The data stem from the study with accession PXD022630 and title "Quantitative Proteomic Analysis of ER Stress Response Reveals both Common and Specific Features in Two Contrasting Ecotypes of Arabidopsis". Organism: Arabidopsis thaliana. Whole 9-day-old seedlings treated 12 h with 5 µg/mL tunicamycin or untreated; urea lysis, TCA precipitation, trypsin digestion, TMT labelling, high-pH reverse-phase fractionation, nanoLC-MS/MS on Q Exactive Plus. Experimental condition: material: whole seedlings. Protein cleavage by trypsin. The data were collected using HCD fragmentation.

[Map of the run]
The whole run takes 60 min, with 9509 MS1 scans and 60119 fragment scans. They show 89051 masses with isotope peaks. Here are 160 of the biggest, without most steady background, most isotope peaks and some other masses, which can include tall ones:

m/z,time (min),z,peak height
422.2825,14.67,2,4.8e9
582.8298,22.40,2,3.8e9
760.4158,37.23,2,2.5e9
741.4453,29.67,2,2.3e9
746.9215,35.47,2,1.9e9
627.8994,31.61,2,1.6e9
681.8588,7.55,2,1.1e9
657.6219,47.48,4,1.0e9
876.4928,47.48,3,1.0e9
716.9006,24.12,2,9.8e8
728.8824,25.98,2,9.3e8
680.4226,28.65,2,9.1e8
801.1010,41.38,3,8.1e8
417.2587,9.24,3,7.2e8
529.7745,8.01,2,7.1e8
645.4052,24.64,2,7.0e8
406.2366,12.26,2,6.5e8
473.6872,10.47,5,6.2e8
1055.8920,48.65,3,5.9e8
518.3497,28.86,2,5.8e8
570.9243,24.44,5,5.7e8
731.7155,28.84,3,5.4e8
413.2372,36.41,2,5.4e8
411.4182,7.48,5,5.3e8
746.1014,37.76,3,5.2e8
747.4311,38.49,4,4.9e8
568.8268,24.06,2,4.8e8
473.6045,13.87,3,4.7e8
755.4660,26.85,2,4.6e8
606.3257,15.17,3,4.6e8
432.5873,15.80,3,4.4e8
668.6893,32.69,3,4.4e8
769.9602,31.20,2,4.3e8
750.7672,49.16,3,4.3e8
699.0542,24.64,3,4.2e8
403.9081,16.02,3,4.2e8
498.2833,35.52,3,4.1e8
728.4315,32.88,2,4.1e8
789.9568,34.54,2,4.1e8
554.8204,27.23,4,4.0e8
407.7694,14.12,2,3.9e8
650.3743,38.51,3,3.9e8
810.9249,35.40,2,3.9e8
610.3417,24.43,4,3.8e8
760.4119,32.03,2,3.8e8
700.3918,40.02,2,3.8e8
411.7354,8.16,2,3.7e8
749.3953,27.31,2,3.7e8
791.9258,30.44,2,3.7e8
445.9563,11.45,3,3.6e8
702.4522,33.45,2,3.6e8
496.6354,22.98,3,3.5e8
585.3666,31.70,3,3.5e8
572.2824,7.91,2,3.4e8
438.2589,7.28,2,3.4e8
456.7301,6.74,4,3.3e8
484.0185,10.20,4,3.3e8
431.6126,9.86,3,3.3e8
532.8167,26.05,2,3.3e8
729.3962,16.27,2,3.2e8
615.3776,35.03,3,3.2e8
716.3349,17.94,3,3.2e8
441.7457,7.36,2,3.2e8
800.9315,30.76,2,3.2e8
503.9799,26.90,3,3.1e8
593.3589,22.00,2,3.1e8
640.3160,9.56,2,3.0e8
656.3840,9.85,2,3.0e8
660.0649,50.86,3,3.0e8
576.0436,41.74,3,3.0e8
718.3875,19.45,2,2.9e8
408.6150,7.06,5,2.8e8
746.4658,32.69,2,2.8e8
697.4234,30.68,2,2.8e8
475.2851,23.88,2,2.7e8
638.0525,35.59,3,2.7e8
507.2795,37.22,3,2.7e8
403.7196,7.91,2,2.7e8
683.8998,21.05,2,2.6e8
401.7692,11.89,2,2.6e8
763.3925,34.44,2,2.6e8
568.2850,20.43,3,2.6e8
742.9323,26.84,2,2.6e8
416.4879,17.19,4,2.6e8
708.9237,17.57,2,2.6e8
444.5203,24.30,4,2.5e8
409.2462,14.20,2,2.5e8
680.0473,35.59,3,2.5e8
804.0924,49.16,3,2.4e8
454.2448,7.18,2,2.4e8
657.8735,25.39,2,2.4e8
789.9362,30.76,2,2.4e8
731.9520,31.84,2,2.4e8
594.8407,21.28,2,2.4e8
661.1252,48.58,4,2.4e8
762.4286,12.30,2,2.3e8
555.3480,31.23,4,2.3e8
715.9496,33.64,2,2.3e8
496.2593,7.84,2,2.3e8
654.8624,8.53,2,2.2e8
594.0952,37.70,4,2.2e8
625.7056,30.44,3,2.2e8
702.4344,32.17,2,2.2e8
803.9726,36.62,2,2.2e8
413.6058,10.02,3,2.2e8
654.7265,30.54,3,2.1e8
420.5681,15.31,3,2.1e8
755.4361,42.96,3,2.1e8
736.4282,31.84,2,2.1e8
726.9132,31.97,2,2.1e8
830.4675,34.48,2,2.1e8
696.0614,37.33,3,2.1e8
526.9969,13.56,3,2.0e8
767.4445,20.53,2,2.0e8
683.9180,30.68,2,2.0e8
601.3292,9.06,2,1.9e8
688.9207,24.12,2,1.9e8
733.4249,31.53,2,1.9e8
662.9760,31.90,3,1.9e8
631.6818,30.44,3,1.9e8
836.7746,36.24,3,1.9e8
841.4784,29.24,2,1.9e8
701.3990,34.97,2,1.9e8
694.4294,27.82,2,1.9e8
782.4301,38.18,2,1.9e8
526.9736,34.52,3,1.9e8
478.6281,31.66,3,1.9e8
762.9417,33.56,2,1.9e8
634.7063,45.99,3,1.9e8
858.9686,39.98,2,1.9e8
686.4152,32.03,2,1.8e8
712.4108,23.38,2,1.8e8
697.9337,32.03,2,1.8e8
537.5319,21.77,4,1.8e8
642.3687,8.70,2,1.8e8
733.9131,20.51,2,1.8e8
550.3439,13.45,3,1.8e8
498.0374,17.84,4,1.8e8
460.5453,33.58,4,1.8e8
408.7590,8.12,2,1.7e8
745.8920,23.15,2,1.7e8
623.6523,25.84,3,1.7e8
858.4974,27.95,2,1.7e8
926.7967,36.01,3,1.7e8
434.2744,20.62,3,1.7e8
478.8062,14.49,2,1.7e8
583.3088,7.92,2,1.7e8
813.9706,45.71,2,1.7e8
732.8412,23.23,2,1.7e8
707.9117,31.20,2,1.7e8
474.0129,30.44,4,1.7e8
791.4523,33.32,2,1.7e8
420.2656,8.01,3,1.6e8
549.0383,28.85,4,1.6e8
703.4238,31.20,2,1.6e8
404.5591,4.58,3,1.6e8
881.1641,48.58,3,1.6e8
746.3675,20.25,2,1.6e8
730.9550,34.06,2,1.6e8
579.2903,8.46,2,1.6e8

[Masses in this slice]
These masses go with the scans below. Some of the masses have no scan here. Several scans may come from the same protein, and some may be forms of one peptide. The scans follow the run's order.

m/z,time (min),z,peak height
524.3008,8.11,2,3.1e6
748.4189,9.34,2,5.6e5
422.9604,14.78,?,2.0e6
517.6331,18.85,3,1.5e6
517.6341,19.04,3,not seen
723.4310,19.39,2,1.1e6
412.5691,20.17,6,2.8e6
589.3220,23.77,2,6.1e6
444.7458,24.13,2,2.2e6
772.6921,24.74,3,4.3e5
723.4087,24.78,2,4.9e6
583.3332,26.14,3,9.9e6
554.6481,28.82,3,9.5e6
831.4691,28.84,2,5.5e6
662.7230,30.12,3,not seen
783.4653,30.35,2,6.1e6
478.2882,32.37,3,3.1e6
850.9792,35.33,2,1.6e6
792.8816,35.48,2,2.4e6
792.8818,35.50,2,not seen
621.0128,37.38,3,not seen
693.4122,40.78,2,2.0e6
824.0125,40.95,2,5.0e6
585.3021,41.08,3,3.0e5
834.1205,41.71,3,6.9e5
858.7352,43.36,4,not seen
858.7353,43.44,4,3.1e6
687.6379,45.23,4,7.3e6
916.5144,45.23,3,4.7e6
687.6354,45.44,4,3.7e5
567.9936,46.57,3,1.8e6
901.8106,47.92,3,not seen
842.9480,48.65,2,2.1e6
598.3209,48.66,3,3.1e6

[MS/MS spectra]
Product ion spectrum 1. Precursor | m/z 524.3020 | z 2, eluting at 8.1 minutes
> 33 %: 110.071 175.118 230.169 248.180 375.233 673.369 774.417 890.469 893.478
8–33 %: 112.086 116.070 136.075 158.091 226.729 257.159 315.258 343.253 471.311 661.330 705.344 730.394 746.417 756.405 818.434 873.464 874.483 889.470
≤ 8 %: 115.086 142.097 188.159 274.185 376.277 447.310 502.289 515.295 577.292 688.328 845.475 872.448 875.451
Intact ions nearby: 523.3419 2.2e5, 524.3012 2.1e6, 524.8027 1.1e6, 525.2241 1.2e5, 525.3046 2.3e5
Peptide call: (tmt)-IQSDTVR - almost certain, 99%
Source protein: Probable methyltransferase PMT1 (At3g23300, Q8H118)
Explained peaks:
imm. R-NH3 112.086
y(1)-NH3 158.091
y(1) 175.118
tag ion 230.169
y(2)-NH3 257.159
y(2) 274.185
a(1) 315.258
b(1) 343.253
y(3) 375.233
b(2) 471.311
precursor-H2O 2+ 515.295
y(5) 577.292
b(4) 673.369
y(6)-NH3 688.328
y(6) 705.344
a(5) 746.417
b(5)-H2O 756.405
b(5) 774.417

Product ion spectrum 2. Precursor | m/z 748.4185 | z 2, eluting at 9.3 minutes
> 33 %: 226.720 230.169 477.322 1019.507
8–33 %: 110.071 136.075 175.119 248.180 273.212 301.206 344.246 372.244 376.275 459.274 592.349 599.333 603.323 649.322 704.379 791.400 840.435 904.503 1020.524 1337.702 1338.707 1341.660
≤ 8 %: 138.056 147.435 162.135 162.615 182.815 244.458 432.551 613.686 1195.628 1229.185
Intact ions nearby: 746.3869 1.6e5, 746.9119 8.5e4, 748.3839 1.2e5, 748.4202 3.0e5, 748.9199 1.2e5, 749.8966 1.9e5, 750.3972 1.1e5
Peptide call: (tmt)-AASSGTSLN(deam)TK(tmt) - almost certain, 99%
Source protein: Multiprotein-bridging factor 1a (MBF1A, Q9SJI8) (or a close relative)
Explained peaks:
tag ion 230.169
a(1) 273.212
b(1) 301.206
a(2) 344.246
b(2) 372.244
y(1) 376.275
b(3) 459.274
y(2) 477.322
y(3) 592.349
b(5) 603.323
b(6) 704.379
b(7) 791.400
b(8) 904.503
b(9) 1019.507
y(8)-NH3 1020.524
y(10) 1195.628

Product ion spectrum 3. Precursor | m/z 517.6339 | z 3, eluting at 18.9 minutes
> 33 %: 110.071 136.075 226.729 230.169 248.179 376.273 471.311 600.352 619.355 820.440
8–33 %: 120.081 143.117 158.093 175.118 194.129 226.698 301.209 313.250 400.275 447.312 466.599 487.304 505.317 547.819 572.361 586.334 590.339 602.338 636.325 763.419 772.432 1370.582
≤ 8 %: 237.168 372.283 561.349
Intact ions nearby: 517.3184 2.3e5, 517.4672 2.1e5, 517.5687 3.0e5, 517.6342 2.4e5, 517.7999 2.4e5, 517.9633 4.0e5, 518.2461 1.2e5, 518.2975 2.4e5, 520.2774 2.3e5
Peptide call: (tmt)-AVAEYGLNQK(tmt) - highly likely, 95%
Source protein: ATP-dependent zinc metalloprotease FTSH 7, chloroplastic (FTSH7, Q9SD67)
Explained peaks:
imm. Y 136.075
tag ion 230.169
b(1) 301.209
a(2) 372.283
y(1) 376.273
b(2) 400.275
b(3) 471.311
y(2)-NH3 487.304
a(4) 572.361
b(4) 600.352
b(5) 763.419
b(6) 820.440

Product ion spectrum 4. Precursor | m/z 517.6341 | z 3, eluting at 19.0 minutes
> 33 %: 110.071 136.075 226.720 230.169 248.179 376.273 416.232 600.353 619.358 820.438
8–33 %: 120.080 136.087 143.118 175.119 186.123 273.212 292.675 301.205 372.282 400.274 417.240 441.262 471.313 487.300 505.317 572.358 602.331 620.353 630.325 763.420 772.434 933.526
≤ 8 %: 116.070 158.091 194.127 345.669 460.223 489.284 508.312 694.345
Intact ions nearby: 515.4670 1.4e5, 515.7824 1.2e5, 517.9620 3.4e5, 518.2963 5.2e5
Same precursor as scan 3 and at about the same time. Recurring here: scan 3's b(1), b(2), b(3), b(4), b(5), b(6) and y(1).
Peptide call: (tmt)-AVAEYGLNQK(tmt) - almost certain, 98%
Source protein: ATP-dependent zinc metalloprotease FTSH 7, chloroplastic (FTSH7, Q9SD67)
Explained peaks:
imm. Y 136.075
tag ion 230.169
a(1) 273.212
b(1) 301.205
a(2) 372.282
y(1) 376.273
b(2) 400.274
b(3) 471.313
y(2)-NH3 487.300
a(4) 572.358
b(4) 600.353
b(5) 763.420
b(6) 820.438
b(7) 933.526

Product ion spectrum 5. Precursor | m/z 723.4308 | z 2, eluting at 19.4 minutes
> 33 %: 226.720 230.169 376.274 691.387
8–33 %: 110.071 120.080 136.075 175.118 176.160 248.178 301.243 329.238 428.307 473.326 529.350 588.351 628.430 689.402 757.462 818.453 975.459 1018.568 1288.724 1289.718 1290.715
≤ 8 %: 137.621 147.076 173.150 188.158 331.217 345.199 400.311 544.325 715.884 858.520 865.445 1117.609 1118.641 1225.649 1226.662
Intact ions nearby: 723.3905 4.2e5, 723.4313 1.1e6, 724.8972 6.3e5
Peptide call: (tmt)-VVTVETPDK(tmt) - almost certain, 99%
Source protein: ATP-dependent zinc metalloprotease FTSH 7, chloroplastic (FTSH7, Q9SD67)
Explained peaks:
tag ion 230.169
a(1) 301.243
b(1) 329.238
y(4) 2+ 345.199
y(1) 376.274
a(2) 400.311
b(2) 428.307
b(3) 529.350
y(3) 588.351
b(4) 628.430
y(4) 689.402
b(5) 757.462
y(5) 818.453
b(6) 858.520
y(7) 1018.568
y(8) 1117.609

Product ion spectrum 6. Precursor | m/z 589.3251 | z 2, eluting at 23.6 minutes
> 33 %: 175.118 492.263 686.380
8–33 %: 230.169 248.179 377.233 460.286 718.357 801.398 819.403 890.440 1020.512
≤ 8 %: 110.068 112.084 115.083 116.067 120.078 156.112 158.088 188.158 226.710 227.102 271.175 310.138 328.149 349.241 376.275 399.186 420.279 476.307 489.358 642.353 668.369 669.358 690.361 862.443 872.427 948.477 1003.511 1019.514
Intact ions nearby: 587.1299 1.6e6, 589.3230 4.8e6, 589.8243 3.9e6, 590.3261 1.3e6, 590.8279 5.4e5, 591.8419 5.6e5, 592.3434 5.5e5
Peptide call: (tmt)-FDPETALR - highly likely, 90%
Source protein: MLO-like protein 1 (MLO1, O49621)
Explained peaks:
imm. R-NH3 112.084
y(1) 175.118
int(PE) 227.102
tag ion 230.169
y(2)-NH3 271.175
int(PET-H2O) 310.138
int(PET) 328.149
a(1) 349.241
b(1) 377.233
int(PETA) 399.186
y(4) 460.286
b(2) 492.263
y(6)-H2O 668.369
y(6)-NH3 669.358
y(6) 686.380
a(4) 690.361
b(4) 718.357
y(7) 801.398
b(5) 819.403
a(6) 862.443
b(6)-H2O 872.427
b(6) 890.440

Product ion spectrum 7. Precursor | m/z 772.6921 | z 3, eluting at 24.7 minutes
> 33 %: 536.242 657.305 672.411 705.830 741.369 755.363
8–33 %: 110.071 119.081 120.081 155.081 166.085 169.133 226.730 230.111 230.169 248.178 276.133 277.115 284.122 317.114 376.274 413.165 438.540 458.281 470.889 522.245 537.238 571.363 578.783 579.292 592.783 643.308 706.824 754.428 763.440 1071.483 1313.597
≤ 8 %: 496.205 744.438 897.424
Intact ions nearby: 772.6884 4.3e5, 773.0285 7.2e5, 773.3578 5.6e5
Peptide call: no confident match

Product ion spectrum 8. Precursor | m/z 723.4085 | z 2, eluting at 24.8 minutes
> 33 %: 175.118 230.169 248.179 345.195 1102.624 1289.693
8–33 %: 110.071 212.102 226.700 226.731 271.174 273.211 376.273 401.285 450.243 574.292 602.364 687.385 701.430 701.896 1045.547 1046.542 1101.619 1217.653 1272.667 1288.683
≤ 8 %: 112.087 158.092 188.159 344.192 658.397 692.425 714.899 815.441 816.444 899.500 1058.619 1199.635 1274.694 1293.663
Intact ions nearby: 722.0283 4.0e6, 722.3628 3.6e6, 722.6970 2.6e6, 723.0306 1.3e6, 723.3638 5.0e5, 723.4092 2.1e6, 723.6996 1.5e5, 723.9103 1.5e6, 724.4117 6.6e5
Peptide call: (tmt)-N(deam)GTALQTELIR - highly likely, 90%
Source protein: Phenylalanine ammonia-lyase 2 (PAL2, P45724)
Explained peaks:
imm. R-NH3 112.087
y(1)-NH3 158.092
y(1) 175.118
tag ion 230.169
y(2)-NH3 271.174
b(1) 345.195
y(3) 401.285
b(5) 687.385
precursor-NH3 2+ 714.899
b(6) 815.441
y(10) 1101.619

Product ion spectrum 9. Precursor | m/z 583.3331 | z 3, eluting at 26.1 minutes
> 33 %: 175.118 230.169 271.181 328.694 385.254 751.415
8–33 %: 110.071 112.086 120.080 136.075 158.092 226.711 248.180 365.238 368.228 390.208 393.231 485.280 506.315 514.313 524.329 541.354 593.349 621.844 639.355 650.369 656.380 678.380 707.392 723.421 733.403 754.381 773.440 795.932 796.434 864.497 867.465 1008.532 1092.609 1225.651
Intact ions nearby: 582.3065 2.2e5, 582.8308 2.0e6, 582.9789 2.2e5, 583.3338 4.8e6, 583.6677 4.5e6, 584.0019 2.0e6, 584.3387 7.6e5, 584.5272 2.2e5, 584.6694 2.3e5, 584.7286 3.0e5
Peptide call: (tmt)-YISGTILDDRPIR - almost certain, 99%
Source protein: Nuclear cap-binding protein subunit 2 (CBP20, Q9XFD1)
Explained peaks:
imm. R-NH3 112.086
imm. Y 136.075
y(1)-NH3 158.092
y(1) 175.118
tag ion 230.169
y(4) 2+ 271.181
y(5) 2+ 328.694
a(1) 365.238
y(3)-NH3 368.228
y(3) 385.254
b(1) 393.231
b(2) 506.315
y(4)-NH3 524.329
y(4) 541.354
b(3) 593.349
y(11) 2+ 621.844
y(5)-NH3 639.355
b(4) 650.369
y(5) 656.380
y(12) 2+ 678.380
a(5) 723.421
b(5)-H2O 733.403
b(5) 751.415
y(6)-NH3 754.381
b(6) 864.497
y(7)-NH3 867.465
b(8) 1092.609
y(11)-NH3 1225.651

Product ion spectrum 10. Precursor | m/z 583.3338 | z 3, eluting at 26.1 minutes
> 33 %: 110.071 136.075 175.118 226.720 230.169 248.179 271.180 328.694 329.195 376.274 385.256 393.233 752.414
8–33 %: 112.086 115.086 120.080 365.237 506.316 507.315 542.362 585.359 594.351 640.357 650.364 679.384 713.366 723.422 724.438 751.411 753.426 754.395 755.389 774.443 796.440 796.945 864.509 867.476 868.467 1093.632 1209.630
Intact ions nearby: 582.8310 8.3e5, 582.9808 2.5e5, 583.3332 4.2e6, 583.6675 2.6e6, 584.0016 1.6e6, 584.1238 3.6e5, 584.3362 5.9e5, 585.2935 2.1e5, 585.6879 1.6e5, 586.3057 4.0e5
Same precursor as scan 9 and at about the same time. The peaks in common include scan 9's b(2), b(4), b(5), b(6), y(1), y(3), y(4) 2+ and y(5) 2+.
Peptide call: (tmt)-YISGTILDDRPIR - almost certain, 99%
Source protein: Nuclear cap-binding protein subunit 2 (CBP20, Q9XFD1)
Explained peaks:
imm. R-NH3 112.086
imm. Y 136.075
y(1) 175.118
tag ion 230.169
y(4) 2+ 271.180
y(5) 2+ 328.694
a(1) 365.237
y(3) 385.256
b(1) 393.233
b(2) 506.316
b(4) 650.364
a(5) 723.422
b(5) 751.411
y(6)-NH3 754.395
y(6)-NH3 isotope 755.389
b(6) 864.509
y(7)-NH3 867.476

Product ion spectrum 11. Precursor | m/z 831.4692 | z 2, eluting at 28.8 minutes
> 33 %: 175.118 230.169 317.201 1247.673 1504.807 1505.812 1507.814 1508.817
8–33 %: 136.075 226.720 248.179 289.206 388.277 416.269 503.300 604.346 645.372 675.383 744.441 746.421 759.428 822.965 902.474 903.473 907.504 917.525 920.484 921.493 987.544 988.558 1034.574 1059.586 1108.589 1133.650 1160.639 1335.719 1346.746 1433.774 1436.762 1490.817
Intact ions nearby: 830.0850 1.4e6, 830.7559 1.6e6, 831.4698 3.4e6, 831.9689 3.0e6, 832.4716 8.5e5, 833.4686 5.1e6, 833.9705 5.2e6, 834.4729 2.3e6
Peptide call: (tmt)-SVSTAASSLVQNLR - almost certain, 99%
Source protein: Furry (F13G24.260, Q9SD78)
Explained peaks:
y(1) 175.118
tag ion 230.169
a(1) 289.206
b(1) 317.201
a(2) 388.277
b(2) 416.269
b(3) 503.300
b(4) 604.346
b(5) 675.383
b(6) 746.421
b(8)-H2O 902.474
b(8) 920.484
b(8) isotope 921.493
y(9) 987.544
y(9) isotope 988.558

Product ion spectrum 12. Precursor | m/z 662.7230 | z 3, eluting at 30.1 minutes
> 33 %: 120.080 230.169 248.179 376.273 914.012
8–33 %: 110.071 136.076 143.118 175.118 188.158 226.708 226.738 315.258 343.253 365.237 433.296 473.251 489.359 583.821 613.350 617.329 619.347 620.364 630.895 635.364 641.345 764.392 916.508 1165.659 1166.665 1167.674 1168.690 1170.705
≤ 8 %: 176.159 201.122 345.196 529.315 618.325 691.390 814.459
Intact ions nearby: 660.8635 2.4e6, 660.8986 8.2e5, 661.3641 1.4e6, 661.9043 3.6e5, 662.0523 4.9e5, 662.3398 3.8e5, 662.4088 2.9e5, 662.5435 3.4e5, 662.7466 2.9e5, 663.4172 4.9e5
Peptide call: none found

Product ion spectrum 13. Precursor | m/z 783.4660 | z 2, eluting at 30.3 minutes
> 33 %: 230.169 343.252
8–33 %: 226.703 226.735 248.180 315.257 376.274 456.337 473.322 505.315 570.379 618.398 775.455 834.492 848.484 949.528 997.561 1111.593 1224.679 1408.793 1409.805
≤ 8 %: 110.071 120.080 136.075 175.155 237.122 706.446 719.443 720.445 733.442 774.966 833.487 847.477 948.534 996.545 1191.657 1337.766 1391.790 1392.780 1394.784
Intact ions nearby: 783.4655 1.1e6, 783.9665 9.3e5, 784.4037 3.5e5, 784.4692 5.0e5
Peptide call: (tmt)-LLNYNTLEK(tmt) - almost certain, 99%
Source protein: DNA-directed RNA polymerases II, IV and V subunit 10 (NRPB10, Q8LFJ6)
Explained peaks:
imm. Y 136.075
tag ion 230.169
a(1) 315.257
b(1) 343.252
y(1) 376.274
b(2) 456.337
y(2) 505.315
b(3) 570.379
y(3) 618.398
y(4) 719.443
b(4) 733.442
y(5) 833.487
b(5) 847.477
b(6) 948.534
y(6) 996.545

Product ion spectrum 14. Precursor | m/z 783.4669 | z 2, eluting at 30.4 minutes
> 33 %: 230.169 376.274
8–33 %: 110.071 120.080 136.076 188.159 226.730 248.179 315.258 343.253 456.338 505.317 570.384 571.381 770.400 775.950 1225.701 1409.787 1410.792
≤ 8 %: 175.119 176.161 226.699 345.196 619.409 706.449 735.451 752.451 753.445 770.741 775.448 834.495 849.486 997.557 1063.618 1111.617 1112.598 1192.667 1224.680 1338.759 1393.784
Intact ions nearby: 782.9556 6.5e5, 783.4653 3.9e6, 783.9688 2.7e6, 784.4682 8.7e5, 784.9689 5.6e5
Same precursor as scan 13 and at about the same time. Recurring here: scan 13's b(1), b(2), b(3), y(1) and y(2).
Peptide call: (tmt)-LLNYNTLEK(tmt) - almost certain, 99%
Source protein: DNA-directed RNA polymerases II, IV and V subunit 10 (NRPB10, Q8LFJ6)
Explained peaks:
imm. Y 136.076
tag ion 230.169
a(1) 315.258
b(1) 343.253
y(1) 376.274
b(2) 456.338
y(2) 505.317
b(3) 570.384

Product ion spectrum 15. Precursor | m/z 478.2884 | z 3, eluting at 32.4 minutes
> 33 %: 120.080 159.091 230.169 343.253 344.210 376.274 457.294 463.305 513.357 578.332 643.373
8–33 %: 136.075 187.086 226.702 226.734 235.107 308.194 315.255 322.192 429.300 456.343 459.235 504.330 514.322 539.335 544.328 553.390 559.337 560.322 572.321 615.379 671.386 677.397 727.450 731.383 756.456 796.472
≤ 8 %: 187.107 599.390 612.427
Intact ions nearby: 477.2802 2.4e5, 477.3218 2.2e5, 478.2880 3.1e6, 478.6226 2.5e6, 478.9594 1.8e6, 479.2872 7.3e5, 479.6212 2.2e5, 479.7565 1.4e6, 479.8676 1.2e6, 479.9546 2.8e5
Peptide call: (tmt)-NIWLVDSK(tmt) - almost certain, 99%
Source protein: NADP-dependent malic enzyme 4, chloroplastic (NADP-ME4, Q9CA83)
Explained peaks:
imm. W 159.091
tag ion 230.169
b(1) 344.210
y(1) 376.274
a(2) 429.300
b(2) 457.294
y(2) 463.305
y(3)-H2O 560.322
y(3) 578.332
a(3) 615.379
b(3) 643.373
y(4) 677.397
b(4) 756.456

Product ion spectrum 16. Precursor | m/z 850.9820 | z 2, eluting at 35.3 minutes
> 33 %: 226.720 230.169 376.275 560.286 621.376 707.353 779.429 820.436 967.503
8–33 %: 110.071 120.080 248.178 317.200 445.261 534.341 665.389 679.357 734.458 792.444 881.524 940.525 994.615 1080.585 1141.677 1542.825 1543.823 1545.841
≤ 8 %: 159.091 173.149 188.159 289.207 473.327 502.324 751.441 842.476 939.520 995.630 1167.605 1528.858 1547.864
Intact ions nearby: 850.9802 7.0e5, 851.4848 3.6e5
Peptide call: (tmt)-SQDFLFISGTK(tmt) - almost certain, 99%
Source protein: ATP sulfurylase 4, chloroplastic (APS4, Q9S7D8)
Explained peaks:
imm. F 120.080
tag ion 230.169
a(1) 289.207
b(1) 317.200
y(1) 376.275
b(2) 445.261
y(3) 534.341
b(3) 560.286
y(4) 621.376
a(4) 679.357
b(4) 707.353
y(5) 734.458
a(5) 792.444
b(5) 820.436
precursor-NH3 2+ 842.476
y(6) 881.524
a(6) 939.520
b(6) 967.503
y(7) 994.615
y(7) isotope 995.630
b(7) 1080.585
y(8) 1141.677

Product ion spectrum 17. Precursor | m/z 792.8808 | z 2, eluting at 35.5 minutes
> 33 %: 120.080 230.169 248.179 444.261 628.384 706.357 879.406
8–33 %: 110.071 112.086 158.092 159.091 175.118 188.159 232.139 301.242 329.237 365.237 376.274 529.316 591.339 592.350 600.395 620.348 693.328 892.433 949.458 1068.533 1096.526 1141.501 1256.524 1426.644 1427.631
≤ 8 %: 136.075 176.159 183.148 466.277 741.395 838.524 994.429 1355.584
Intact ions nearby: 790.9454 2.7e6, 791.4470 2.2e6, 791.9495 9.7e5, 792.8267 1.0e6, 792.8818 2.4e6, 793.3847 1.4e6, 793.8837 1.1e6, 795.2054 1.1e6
Peptide call: (tmt)-VDFDWGFQEGR - almost certain, 99%
Source protein: Nuclear cap-binding protein subunit 2 (CBP20, Q9XFD1)
Explained peaks:
imm. R-NH3 112.086
imm. F 120.080
y(1)-NH3 158.092
imm. W 159.091
y(1) 175.118
tag ion 230.169
y(2) 232.139
a(1) 301.242
b(1) 329.237
b(2) 444.261
y(6) 693.328
b(4) 706.357
y(7) 879.406
b(5) 892.433
b(6) 949.458
y(8) 994.429
a(7) 1068.533
b(7) 1096.526
y(9) 1141.501
y(10) 1256.524

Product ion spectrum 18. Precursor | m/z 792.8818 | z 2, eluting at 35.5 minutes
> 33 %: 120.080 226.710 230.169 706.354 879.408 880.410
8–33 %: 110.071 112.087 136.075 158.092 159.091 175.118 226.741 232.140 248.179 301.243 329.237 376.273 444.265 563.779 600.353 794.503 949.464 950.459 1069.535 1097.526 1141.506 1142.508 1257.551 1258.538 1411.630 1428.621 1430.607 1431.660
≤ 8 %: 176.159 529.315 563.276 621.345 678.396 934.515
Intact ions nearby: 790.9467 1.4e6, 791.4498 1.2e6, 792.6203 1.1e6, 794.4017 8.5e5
Same precursor as scan 17 and at about the same time. Shared peaks include scan 17's b(1), b(2), b(4), b(6), y(1), y(2), y(7) and y(9).
Peptide call: (tmt)-VDFDWGFQEGR - almost certain, 99%
Source protein: Nuclear cap-binding protein subunit 2 (CBP20, Q9XFD1)
Explained peaks:
imm. R-NH3 112.087
imm. F 120.080
y(1)-NH3 158.092
imm. W 159.091
y(1) 175.118
tag ion 230.169
y(2) 232.140
a(1) 301.243
b(1) 329.237
b(2) 444.265
b(4) 706.354
y(7) 879.408
b(6) 949.464
b(6) isotope 950.459
y(9) 1141.506

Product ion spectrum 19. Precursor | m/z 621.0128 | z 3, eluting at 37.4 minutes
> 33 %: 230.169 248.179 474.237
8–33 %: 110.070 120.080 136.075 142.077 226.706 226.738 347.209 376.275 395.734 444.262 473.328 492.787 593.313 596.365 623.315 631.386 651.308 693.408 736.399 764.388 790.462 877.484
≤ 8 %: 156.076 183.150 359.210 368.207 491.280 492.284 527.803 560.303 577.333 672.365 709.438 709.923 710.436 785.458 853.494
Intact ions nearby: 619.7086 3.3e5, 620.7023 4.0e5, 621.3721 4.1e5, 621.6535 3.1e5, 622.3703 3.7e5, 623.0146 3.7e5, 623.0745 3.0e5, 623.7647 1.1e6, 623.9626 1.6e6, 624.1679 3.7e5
Peptide call: (tmt)-FNC(cam)LIPPPPGYK(tmt) - highly likely, 90%
Source protein: Probable methyltransferase PMT1 (At3g23300, Q8H118)
Explained peaks:
imm. F 120.080
imm. Y 136.075
tag ion 230.169
y(4) 2+ 347.209
y(1) 376.275
y(5) 2+ 395.734
y(6) 2+ 444.262
b(2) 491.280
y(7) 2+ 492.787
y(3) 596.365
a(3) 623.315
b(3) 651.308
y(4) 693.408
a(4) 736.399
b(4) 764.388
y(5) 790.462
b(5) 877.484

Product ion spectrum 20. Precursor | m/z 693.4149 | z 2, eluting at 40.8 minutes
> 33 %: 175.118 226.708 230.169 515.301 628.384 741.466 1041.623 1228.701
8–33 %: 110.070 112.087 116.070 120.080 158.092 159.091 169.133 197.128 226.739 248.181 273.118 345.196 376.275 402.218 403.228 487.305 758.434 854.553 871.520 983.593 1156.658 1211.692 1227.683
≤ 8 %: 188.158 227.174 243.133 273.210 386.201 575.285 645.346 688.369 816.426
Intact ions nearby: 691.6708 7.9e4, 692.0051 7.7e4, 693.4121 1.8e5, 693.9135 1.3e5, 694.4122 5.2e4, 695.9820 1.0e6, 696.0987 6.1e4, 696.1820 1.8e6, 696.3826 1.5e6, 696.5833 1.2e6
Peptide call: (tmt)-DGILLLELDR - about even, 45%; (tmt)-DGLLLLELDR - about even, 45%
The I/L forms fit the peaks equally well.
Source protein: Probable methyltransferase PMT1 (At3g23300, Q8H118) (or a close relative)
Explained peaks for the leading candidate:
imm. R-NH3 112.087
y(1)-NH3 158.092
y(1) 175.118
int(IL) 227.174
tag ion 230.169
int(LE) 243.133
y(2)-NH3 273.118
b(1) 345.196
y(3)-NH3 386.201
b(2) 402.218
y(3) 403.228
a(3) 487.305
b(3) 515.301
b(4) 628.384
y(5) 645.346
b(5) 741.466
y(6) 758.434
b(6) 854.553
y(7) 871.520
b(7) 983.593
y(9) 1041.623
b(9) 1211.692

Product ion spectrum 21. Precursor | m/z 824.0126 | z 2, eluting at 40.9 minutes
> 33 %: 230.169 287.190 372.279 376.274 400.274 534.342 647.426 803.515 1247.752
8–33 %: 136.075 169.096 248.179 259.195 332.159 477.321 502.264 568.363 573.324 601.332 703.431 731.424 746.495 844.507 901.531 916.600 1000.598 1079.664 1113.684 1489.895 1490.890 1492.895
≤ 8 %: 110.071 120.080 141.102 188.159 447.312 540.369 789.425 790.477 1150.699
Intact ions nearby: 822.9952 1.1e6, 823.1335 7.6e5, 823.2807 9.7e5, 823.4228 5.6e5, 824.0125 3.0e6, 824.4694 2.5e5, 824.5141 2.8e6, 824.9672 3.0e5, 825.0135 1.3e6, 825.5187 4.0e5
Peptide call: (tmt)-GIPAYLGVLGTK(tmt) - almost certain, 99%
Source protein: Probable methyltransferase PMT1 (At3g23300, Q8H118) (or a close relative)
Explained peaks:
imm. Y 136.075
int(PA-CO) 141.102
int(PA) 169.096
tag ion 230.169
a(1) 259.195
b(1) 287.190
int(PAY) 332.159
a(2) 372.279
y(1) 376.274
b(2) 400.274
y(2) 477.321
int(PAYLG) 502.264
y(3) 534.342
a(4) 540.369
b(4) 568.363
int(PAYLGV) 601.332
y(4) 647.426
a(5) 703.431
b(5) 731.424
y(5) 746.495
y(6) 803.515
b(6) 844.507
b(7) 901.531
y(7) 916.600
b(8) 1000.598
y(8) 1079.664
b(9) 1113.684
y(9) 1150.699
y(10) 1247.752

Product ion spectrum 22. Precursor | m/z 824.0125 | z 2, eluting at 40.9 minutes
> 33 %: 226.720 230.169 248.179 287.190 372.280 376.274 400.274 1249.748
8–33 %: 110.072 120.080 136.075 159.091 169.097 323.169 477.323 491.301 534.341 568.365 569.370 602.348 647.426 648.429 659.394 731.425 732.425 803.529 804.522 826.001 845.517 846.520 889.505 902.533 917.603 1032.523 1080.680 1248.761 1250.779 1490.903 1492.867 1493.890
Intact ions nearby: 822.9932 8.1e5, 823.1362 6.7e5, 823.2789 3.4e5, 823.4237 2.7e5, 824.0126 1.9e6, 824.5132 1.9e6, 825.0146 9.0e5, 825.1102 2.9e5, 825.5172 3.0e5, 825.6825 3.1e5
The same precursor as scan 21 and at about the same time. Shared peaks include scan 21's b(1), b(2), b(4), b(5), y(1), y(2), y(3) and y(4).
Peptide call: (tmt)-GIPAYLGVLGTK(tmt) - almost certain, 99%
Source protein: Probable methyltransferase PMT1 (At3g23300, Q8H118) (or a close relative)
Explained peaks:
imm. Y 136.075
tag ion 230.169
b(1) 287.190
a(2) 372.280
y(1) 376.274
b(2) 400.274
y(2) 477.323
y(3) 534.341
b(4) 568.365
y(4) 647.426
b(5) 731.425

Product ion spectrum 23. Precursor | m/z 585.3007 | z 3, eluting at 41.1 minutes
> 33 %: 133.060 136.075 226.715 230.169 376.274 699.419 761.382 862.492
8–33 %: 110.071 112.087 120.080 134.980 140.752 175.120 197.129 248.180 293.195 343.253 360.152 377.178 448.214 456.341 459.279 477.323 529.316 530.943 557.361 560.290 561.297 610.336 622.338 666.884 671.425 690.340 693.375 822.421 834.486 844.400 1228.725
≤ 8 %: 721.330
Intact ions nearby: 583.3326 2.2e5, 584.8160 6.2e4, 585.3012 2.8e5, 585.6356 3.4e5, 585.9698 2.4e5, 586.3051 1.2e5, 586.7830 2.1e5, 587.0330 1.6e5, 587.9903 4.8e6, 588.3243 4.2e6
Peptide call: (tmt)-LLENYMAEIASDR - almost certain, 99%
Source protein: BTB/POZ domain-containing protein SR1IP1 (SR1IP1, Q66GP0)
Explained peaks:
imm. R-NH3 112.087
imm. Y 136.075
y(1) 175.120
tag ion 230.169
b(1) 343.253
y(3)-NH3 360.152
y(3) 377.178
y(4) 448.214
b(2) 456.341
y(5) 561.297
a(4) 671.425
y(6) 690.340
b(4) 699.419
y(7) 761.382
a(5) 834.486
b(5) 862.492

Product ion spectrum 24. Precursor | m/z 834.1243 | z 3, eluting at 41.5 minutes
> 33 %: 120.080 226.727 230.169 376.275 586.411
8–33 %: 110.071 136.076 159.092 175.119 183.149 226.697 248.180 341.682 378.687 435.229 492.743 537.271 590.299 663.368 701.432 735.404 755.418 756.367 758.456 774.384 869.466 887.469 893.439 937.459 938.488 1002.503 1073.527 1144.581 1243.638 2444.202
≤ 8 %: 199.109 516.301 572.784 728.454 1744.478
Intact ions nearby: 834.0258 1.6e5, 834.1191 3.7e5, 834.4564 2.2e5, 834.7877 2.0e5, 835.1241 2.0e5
Peptide call: not identified

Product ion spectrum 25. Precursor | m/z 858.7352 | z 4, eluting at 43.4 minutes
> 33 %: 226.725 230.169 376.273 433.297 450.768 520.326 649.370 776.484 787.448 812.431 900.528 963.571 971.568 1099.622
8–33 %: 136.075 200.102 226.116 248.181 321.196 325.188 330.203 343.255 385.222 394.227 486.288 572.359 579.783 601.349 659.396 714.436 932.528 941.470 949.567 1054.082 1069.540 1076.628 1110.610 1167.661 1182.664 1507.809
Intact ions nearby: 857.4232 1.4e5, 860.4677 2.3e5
Peptide call: (tmt)-LTQSQLAQIINEK(tmt)PQVIQEYESGK(tmt) - almost certain, 99%
Source protein: Multiprotein-bridging factor 1a (MBF1A, Q9SJI8)
Explained peaks:
imm. Y 136.075
int(AQ) 200.102
int(PQ) 226.116
tag ion 230.169
y(4) 2+ 325.188
b(1) 343.255
y(1) 376.273
y(2) 433.297
y(3) 520.326
b(3) 572.359
int(NEK(tmt)) 601.349
y(4) 649.370
b(4) 659.396
int(INEK(tmt)) 714.436
b(5) 787.448
y(5) 812.431
b(6) 900.528
y(12) 2+ 932.528
y(6) 941.470
b(13) 2+ 963.571
b(7) 971.568
y(14) 2+ 1054.082
y(7) 1069.540
b(8) 1099.622
y(15) 2+ 1110.610

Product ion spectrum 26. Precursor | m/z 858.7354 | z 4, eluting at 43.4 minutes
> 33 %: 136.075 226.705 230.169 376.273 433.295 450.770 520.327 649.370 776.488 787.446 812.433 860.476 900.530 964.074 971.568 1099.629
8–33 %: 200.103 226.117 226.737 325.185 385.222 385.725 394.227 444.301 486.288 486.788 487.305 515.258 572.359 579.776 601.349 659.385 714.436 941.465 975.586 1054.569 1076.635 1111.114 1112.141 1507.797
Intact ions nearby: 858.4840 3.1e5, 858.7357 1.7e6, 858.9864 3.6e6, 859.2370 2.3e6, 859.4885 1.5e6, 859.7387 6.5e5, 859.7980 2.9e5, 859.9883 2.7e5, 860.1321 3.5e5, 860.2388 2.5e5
The same precursor as scan 25 and at about the same time. The peaks in common include scan 25's b(8), y(1), y(2), y(3), y(4), y(4) 2+, y(5) and y(6).
Peptide call: (tmt)-LTQSQLAQIINEK(tmt)PQVIQEYESGK(tmt) - almost certain, 99%
Source protein: Multiprotein-bridging factor 1a (MBF1A, Q9SJI8)
Explained peaks:
imm. Y 136.075
int(AQ) 200.103
int(PQ) 226.117
tag ion 230.169
y(4) 2+ 325.185
y(1) 376.273
y(2) 433.295
b(2) 444.301
int(EK(tmt)) 487.305
y(3) 520.327
b(3) 572.359
int(NEK(tmt)) 601.349
y(4) 649.370
b(4) 659.385
int(INEK(tmt)) 714.436
b(5) 787.446
y(5) 812.433
b(6) 900.530
y(6) 941.465
b(7) 971.568
b(8) 1099.629

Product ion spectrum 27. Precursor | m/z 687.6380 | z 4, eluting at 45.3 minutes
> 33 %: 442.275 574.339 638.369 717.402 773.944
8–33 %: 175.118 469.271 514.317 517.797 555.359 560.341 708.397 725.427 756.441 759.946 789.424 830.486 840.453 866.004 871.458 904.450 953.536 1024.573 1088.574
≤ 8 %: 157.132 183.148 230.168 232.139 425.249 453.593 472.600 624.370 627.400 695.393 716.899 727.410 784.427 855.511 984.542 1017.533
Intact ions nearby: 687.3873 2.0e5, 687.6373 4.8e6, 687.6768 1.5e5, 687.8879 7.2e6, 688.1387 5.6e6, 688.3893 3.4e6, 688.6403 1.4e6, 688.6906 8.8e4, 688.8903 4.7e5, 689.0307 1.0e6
Peptide call: (tmt)-GNILEVGPQNVSQVVLSGPVLNER - highly likely, 90%
Source protein: Ferredoxin-dependent glutamate synthase 2, chloroplastic (GLU2, Q9T0P4)
Explained peaks:
y(1) 175.118
tag ion 230.168
b(3) 514.317
b(4) 627.400
y(6) 727.410
b(5) 756.441
y(7) 784.427
b(6) 855.511
y(8) 871.458
y(9) 984.542

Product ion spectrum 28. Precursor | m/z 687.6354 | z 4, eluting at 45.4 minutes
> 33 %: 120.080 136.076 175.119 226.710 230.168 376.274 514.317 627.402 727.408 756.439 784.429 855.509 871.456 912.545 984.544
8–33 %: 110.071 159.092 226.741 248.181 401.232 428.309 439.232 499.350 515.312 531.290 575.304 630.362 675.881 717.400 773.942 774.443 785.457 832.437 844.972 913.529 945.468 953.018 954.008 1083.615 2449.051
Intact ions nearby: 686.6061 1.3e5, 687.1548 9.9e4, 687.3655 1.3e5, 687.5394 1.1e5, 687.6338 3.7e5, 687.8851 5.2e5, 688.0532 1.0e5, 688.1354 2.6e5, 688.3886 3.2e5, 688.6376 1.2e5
The same precursor as scan 27 and at about the same time. Shared peaks include that scan's b(4), b(5), b(6), y(1), y(6), y(7), y(8) and y(9).
Peptide call: (tmt)-GNILEVGPQNVSQVVLSGPVLNER - almost certain, 99%
Source protein: Ferredoxin-dependent glutamate synthase 2, chloroplastic (GLU2, Q9T0P4)
Explained peaks:
y(1) 175.119
tag ion 230.168
b(2) 401.232
int(PQNV) 439.232
b(3) 514.317
b(3) isotope 515.312
y(4) 531.290
b(4) 627.402
y(5) 630.362
y(6) 727.408
b(5) 756.439
y(7) 784.429
b(6) 855.509
y(8) 871.456
b(7) 912.545
y(9) 984.544
y(10) 1083.615

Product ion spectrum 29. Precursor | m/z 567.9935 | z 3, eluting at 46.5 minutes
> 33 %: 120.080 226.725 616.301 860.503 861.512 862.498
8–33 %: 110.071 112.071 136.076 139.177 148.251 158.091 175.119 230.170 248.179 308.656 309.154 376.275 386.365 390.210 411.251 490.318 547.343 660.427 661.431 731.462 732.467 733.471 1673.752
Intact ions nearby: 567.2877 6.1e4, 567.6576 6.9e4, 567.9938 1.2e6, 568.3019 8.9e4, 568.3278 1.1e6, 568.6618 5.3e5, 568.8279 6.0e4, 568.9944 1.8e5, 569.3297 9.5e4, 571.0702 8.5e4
Peptide call: (tmt)-FIGLAELIPEQSR - almost certain, 99%
Source protein: BTB/POZ domain-containing protein SR1IP1 (SR1IP1, Q66GP0)
Explained peaks:
imm. F 120.080
y(1)-NH3 158.091
y(1) 175.119
tag ion 230.170
y(5) 2+ 308.656
y(3) 390.210
b(2) 490.318
b(3) 547.343
y(5) 616.301
b(4) 660.427
b(5) 731.462
b(6) 860.503

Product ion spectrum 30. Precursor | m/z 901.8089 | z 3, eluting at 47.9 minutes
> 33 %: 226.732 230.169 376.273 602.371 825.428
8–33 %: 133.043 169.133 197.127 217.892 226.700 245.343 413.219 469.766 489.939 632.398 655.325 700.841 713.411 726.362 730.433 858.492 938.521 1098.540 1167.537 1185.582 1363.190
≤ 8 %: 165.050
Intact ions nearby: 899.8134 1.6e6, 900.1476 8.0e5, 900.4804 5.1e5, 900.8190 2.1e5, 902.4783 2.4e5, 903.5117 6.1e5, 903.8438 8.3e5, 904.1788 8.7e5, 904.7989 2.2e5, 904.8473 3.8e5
Peptide call: (tmt)-YFDAVLC(cam)SVGVQYLQQPEK(tmt) as its M+1 isotope - highly likely, 95%
Source protein: At3g01660 (At3g01660, Q9SS89)
Explained peaks:
imm. C(cam) 133.043
tag ion 230.169
y(1) 376.273
y(3) 602.371
b(3) 655.325
y(4)-NH3 713.411
b(4) 726.362
y(4) 730.433
b(5) 825.428
y(5) 858.492
b(6) 938.521
b(7) 1098.540
b(8)-H2O 1167.537
b(8) 1185.582

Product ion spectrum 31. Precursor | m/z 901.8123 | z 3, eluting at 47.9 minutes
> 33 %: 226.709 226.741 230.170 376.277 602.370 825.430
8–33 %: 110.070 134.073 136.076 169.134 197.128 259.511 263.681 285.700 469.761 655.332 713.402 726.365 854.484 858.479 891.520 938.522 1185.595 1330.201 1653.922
Peptide call: (tmt)-YFDAVLC(cam)SVGVQYLQQPEK(tmt) as its M+1 isotope - highly likely, 90%
Source protein: At3g01660 (At3g01660, Q9SS89)
Explained peaks:
imm. Y 136.076
tag ion 230.170
y(1) 376.277
y(3) 602.370
b(3) 655.332
y(4)-NH3 713.402
b(4) 726.365
b(5) 825.430
y(5) 858.479
b(6) 938.522
b(8) 1185.595

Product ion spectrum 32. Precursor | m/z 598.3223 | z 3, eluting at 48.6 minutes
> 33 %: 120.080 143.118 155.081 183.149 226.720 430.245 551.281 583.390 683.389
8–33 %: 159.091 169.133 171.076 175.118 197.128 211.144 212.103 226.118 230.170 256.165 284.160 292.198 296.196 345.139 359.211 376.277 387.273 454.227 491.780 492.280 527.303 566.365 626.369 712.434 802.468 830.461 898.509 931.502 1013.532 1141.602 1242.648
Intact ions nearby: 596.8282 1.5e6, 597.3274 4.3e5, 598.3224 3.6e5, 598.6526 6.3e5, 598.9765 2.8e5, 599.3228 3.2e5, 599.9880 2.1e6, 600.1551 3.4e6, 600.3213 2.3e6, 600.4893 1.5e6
Peptide call: (ac)-AGIGPITQDWEPVVIR - almost certain, 99%
Source protein: Multiprotein-bridging factor 1a (MBF1A, Q9SJI8) (or a close relative)
Explained peaks:
imm. W 159.091
b(2) 171.076
y(1) 175.118
a(3) 256.165
b(3) 284.160
y(5) 2+ 292.198
int(PVV) 296.196
int(TQD) 345.139
y(3) 387.273
y(5)-NH3 566.365
y(5) 583.390
y(6) 712.434
y(7) 898.509
y(8) 1013.532
y(9) 1141.602
y(10) 1242.648

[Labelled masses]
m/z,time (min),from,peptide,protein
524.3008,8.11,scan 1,(tmt)-IQSDTVR,At3g23300
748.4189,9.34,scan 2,(tmt)-AASSGTSLN(deam)TK(tmt),MBF1A (or a close relative)
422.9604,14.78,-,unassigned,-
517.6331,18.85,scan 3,(tmt)-AVAEYGLNQK(tmt),FTSH7
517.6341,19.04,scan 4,(tmt)-AVAEYGLNQK(tmt),FTSH7
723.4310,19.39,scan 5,(tmt)-VVTVETPDK(tmt),FTSH7
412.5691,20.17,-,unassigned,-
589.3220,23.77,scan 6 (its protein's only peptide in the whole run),(tmt)-FDPETALR,MLO1 (rests on one peptide)
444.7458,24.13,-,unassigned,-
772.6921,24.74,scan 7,unassigned,-
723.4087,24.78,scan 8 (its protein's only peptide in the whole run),(tmt)-N(deam)GTALQTELIR,PAL2 (rests on one peptide)
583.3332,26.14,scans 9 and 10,(tmt)-YISGTILDDRPIR,CBP20
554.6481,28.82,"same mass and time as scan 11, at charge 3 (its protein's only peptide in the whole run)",(tmt)-SVSTAASSLVQNLR,F13G24.260 (rests on one peptide)
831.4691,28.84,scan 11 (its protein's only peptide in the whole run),(tmt)-SVSTAASSLVQNLR,F13G24.260 (rests on one peptide)
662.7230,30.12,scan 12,unassigned,-
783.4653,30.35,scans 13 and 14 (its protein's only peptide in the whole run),(tmt)-LLNYNTLEK(tmt),NRPB10 (rests on one peptide)
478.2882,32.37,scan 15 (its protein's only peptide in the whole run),(tmt)-NIWLVDSK(tmt),NADP-ME4 (rests on one peptide)
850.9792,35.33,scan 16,(tmt)-SQDFLFISGTK(tmt),APS4
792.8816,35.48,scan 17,(tmt)-VDFDWGFQEGR,CBP20
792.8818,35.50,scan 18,(tmt)-VDFDWGFQEGR,CBP20
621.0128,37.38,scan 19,(tmt)-FNC(cam)LIPPPPGYK(tmt),At3g23300
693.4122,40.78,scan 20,(tmt)-DGILLLELDR (I or L uncertain),At3g23300 (or a close relative)
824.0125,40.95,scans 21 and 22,(tmt)-GIPAYLGVLGTK(tmt),At3g23300 (or a close relative)
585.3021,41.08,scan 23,(tmt)-LLENYMAEIASDR,SR1IP1
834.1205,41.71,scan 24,unassigned,-
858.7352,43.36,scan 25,(tmt)-LTQSQLAQIINEK(tmt)PQVIQEYESGK(tmt),MBF1A
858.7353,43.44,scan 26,(tmt)-LTQSQLAQIINEK(tmt)PQVIQEYESGK(tmt),MBF1A
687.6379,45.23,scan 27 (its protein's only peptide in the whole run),(tmt)-GNILEVGPQNVSQVVLSGPVLNER,GLU2 (rests on one peptide)
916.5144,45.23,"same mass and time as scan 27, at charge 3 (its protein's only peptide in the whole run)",(tmt)-GNILEVGPQNVSQVVLSGPVLNER,GLU2 (rests on one peptide)
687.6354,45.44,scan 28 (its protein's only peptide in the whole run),(tmt)-GNILEVGPQNVSQVVLSGPVLNER,GLU2 (rests on one peptide)
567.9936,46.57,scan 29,(tmt)-FIGLAELIPEQSR,SR1IP1
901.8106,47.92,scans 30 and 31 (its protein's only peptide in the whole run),(tmt)-YFDAVLC(cam)SVGVQYLQQPEK(tmt) as its M+1 isotope,At3g01660 (Q9SS89) (rests on one peptide)
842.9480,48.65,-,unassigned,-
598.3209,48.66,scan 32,(ac)-AGIGPITQDWEPVVIR,MBF1A (or a close relative)

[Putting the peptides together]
- Scans 1, 19, 20, 21 and 22: 4 peptides of Probable methyltransferase PMT1 (At3g23300, Q8H118). These scans cover residues 124-135, 255-266, 291-300 and 450-456 of its 611 residues. 2 of the peptides could also come from a close relative.
- Scans 2, 25, 26 and 32: 3 peptides of Multiprotein-bridging factor 1a (MBF1A, Q9SJI8). These scans cover residues 2-17, 55-65 and 96-119 of its 142 residues. 2 of the peptides could also come from a close relative.
- Scans 3, 4 and 5: 2 peptides of ATP-dependent zinc metalloprotease FTSH 7, chloroplastic (FTSH7, Q9SD67). These scans cover residues 490-498 and 684-693 of its 802 residues.
- Scans 9, 10, 17 and 18: 2 peptides of Nuclear cap-binding protein subunit 2 (CBP20, Q9XFD1). These scans cover residues 94-117 of its 257 residues.
- Scans 23 and 29: 2 peptides of BTB/POZ domain-containing protein SR1IP1 (SR1IP1, Q66GP0). These scans cover residues 377-389 and 396-408 of its 604 residues.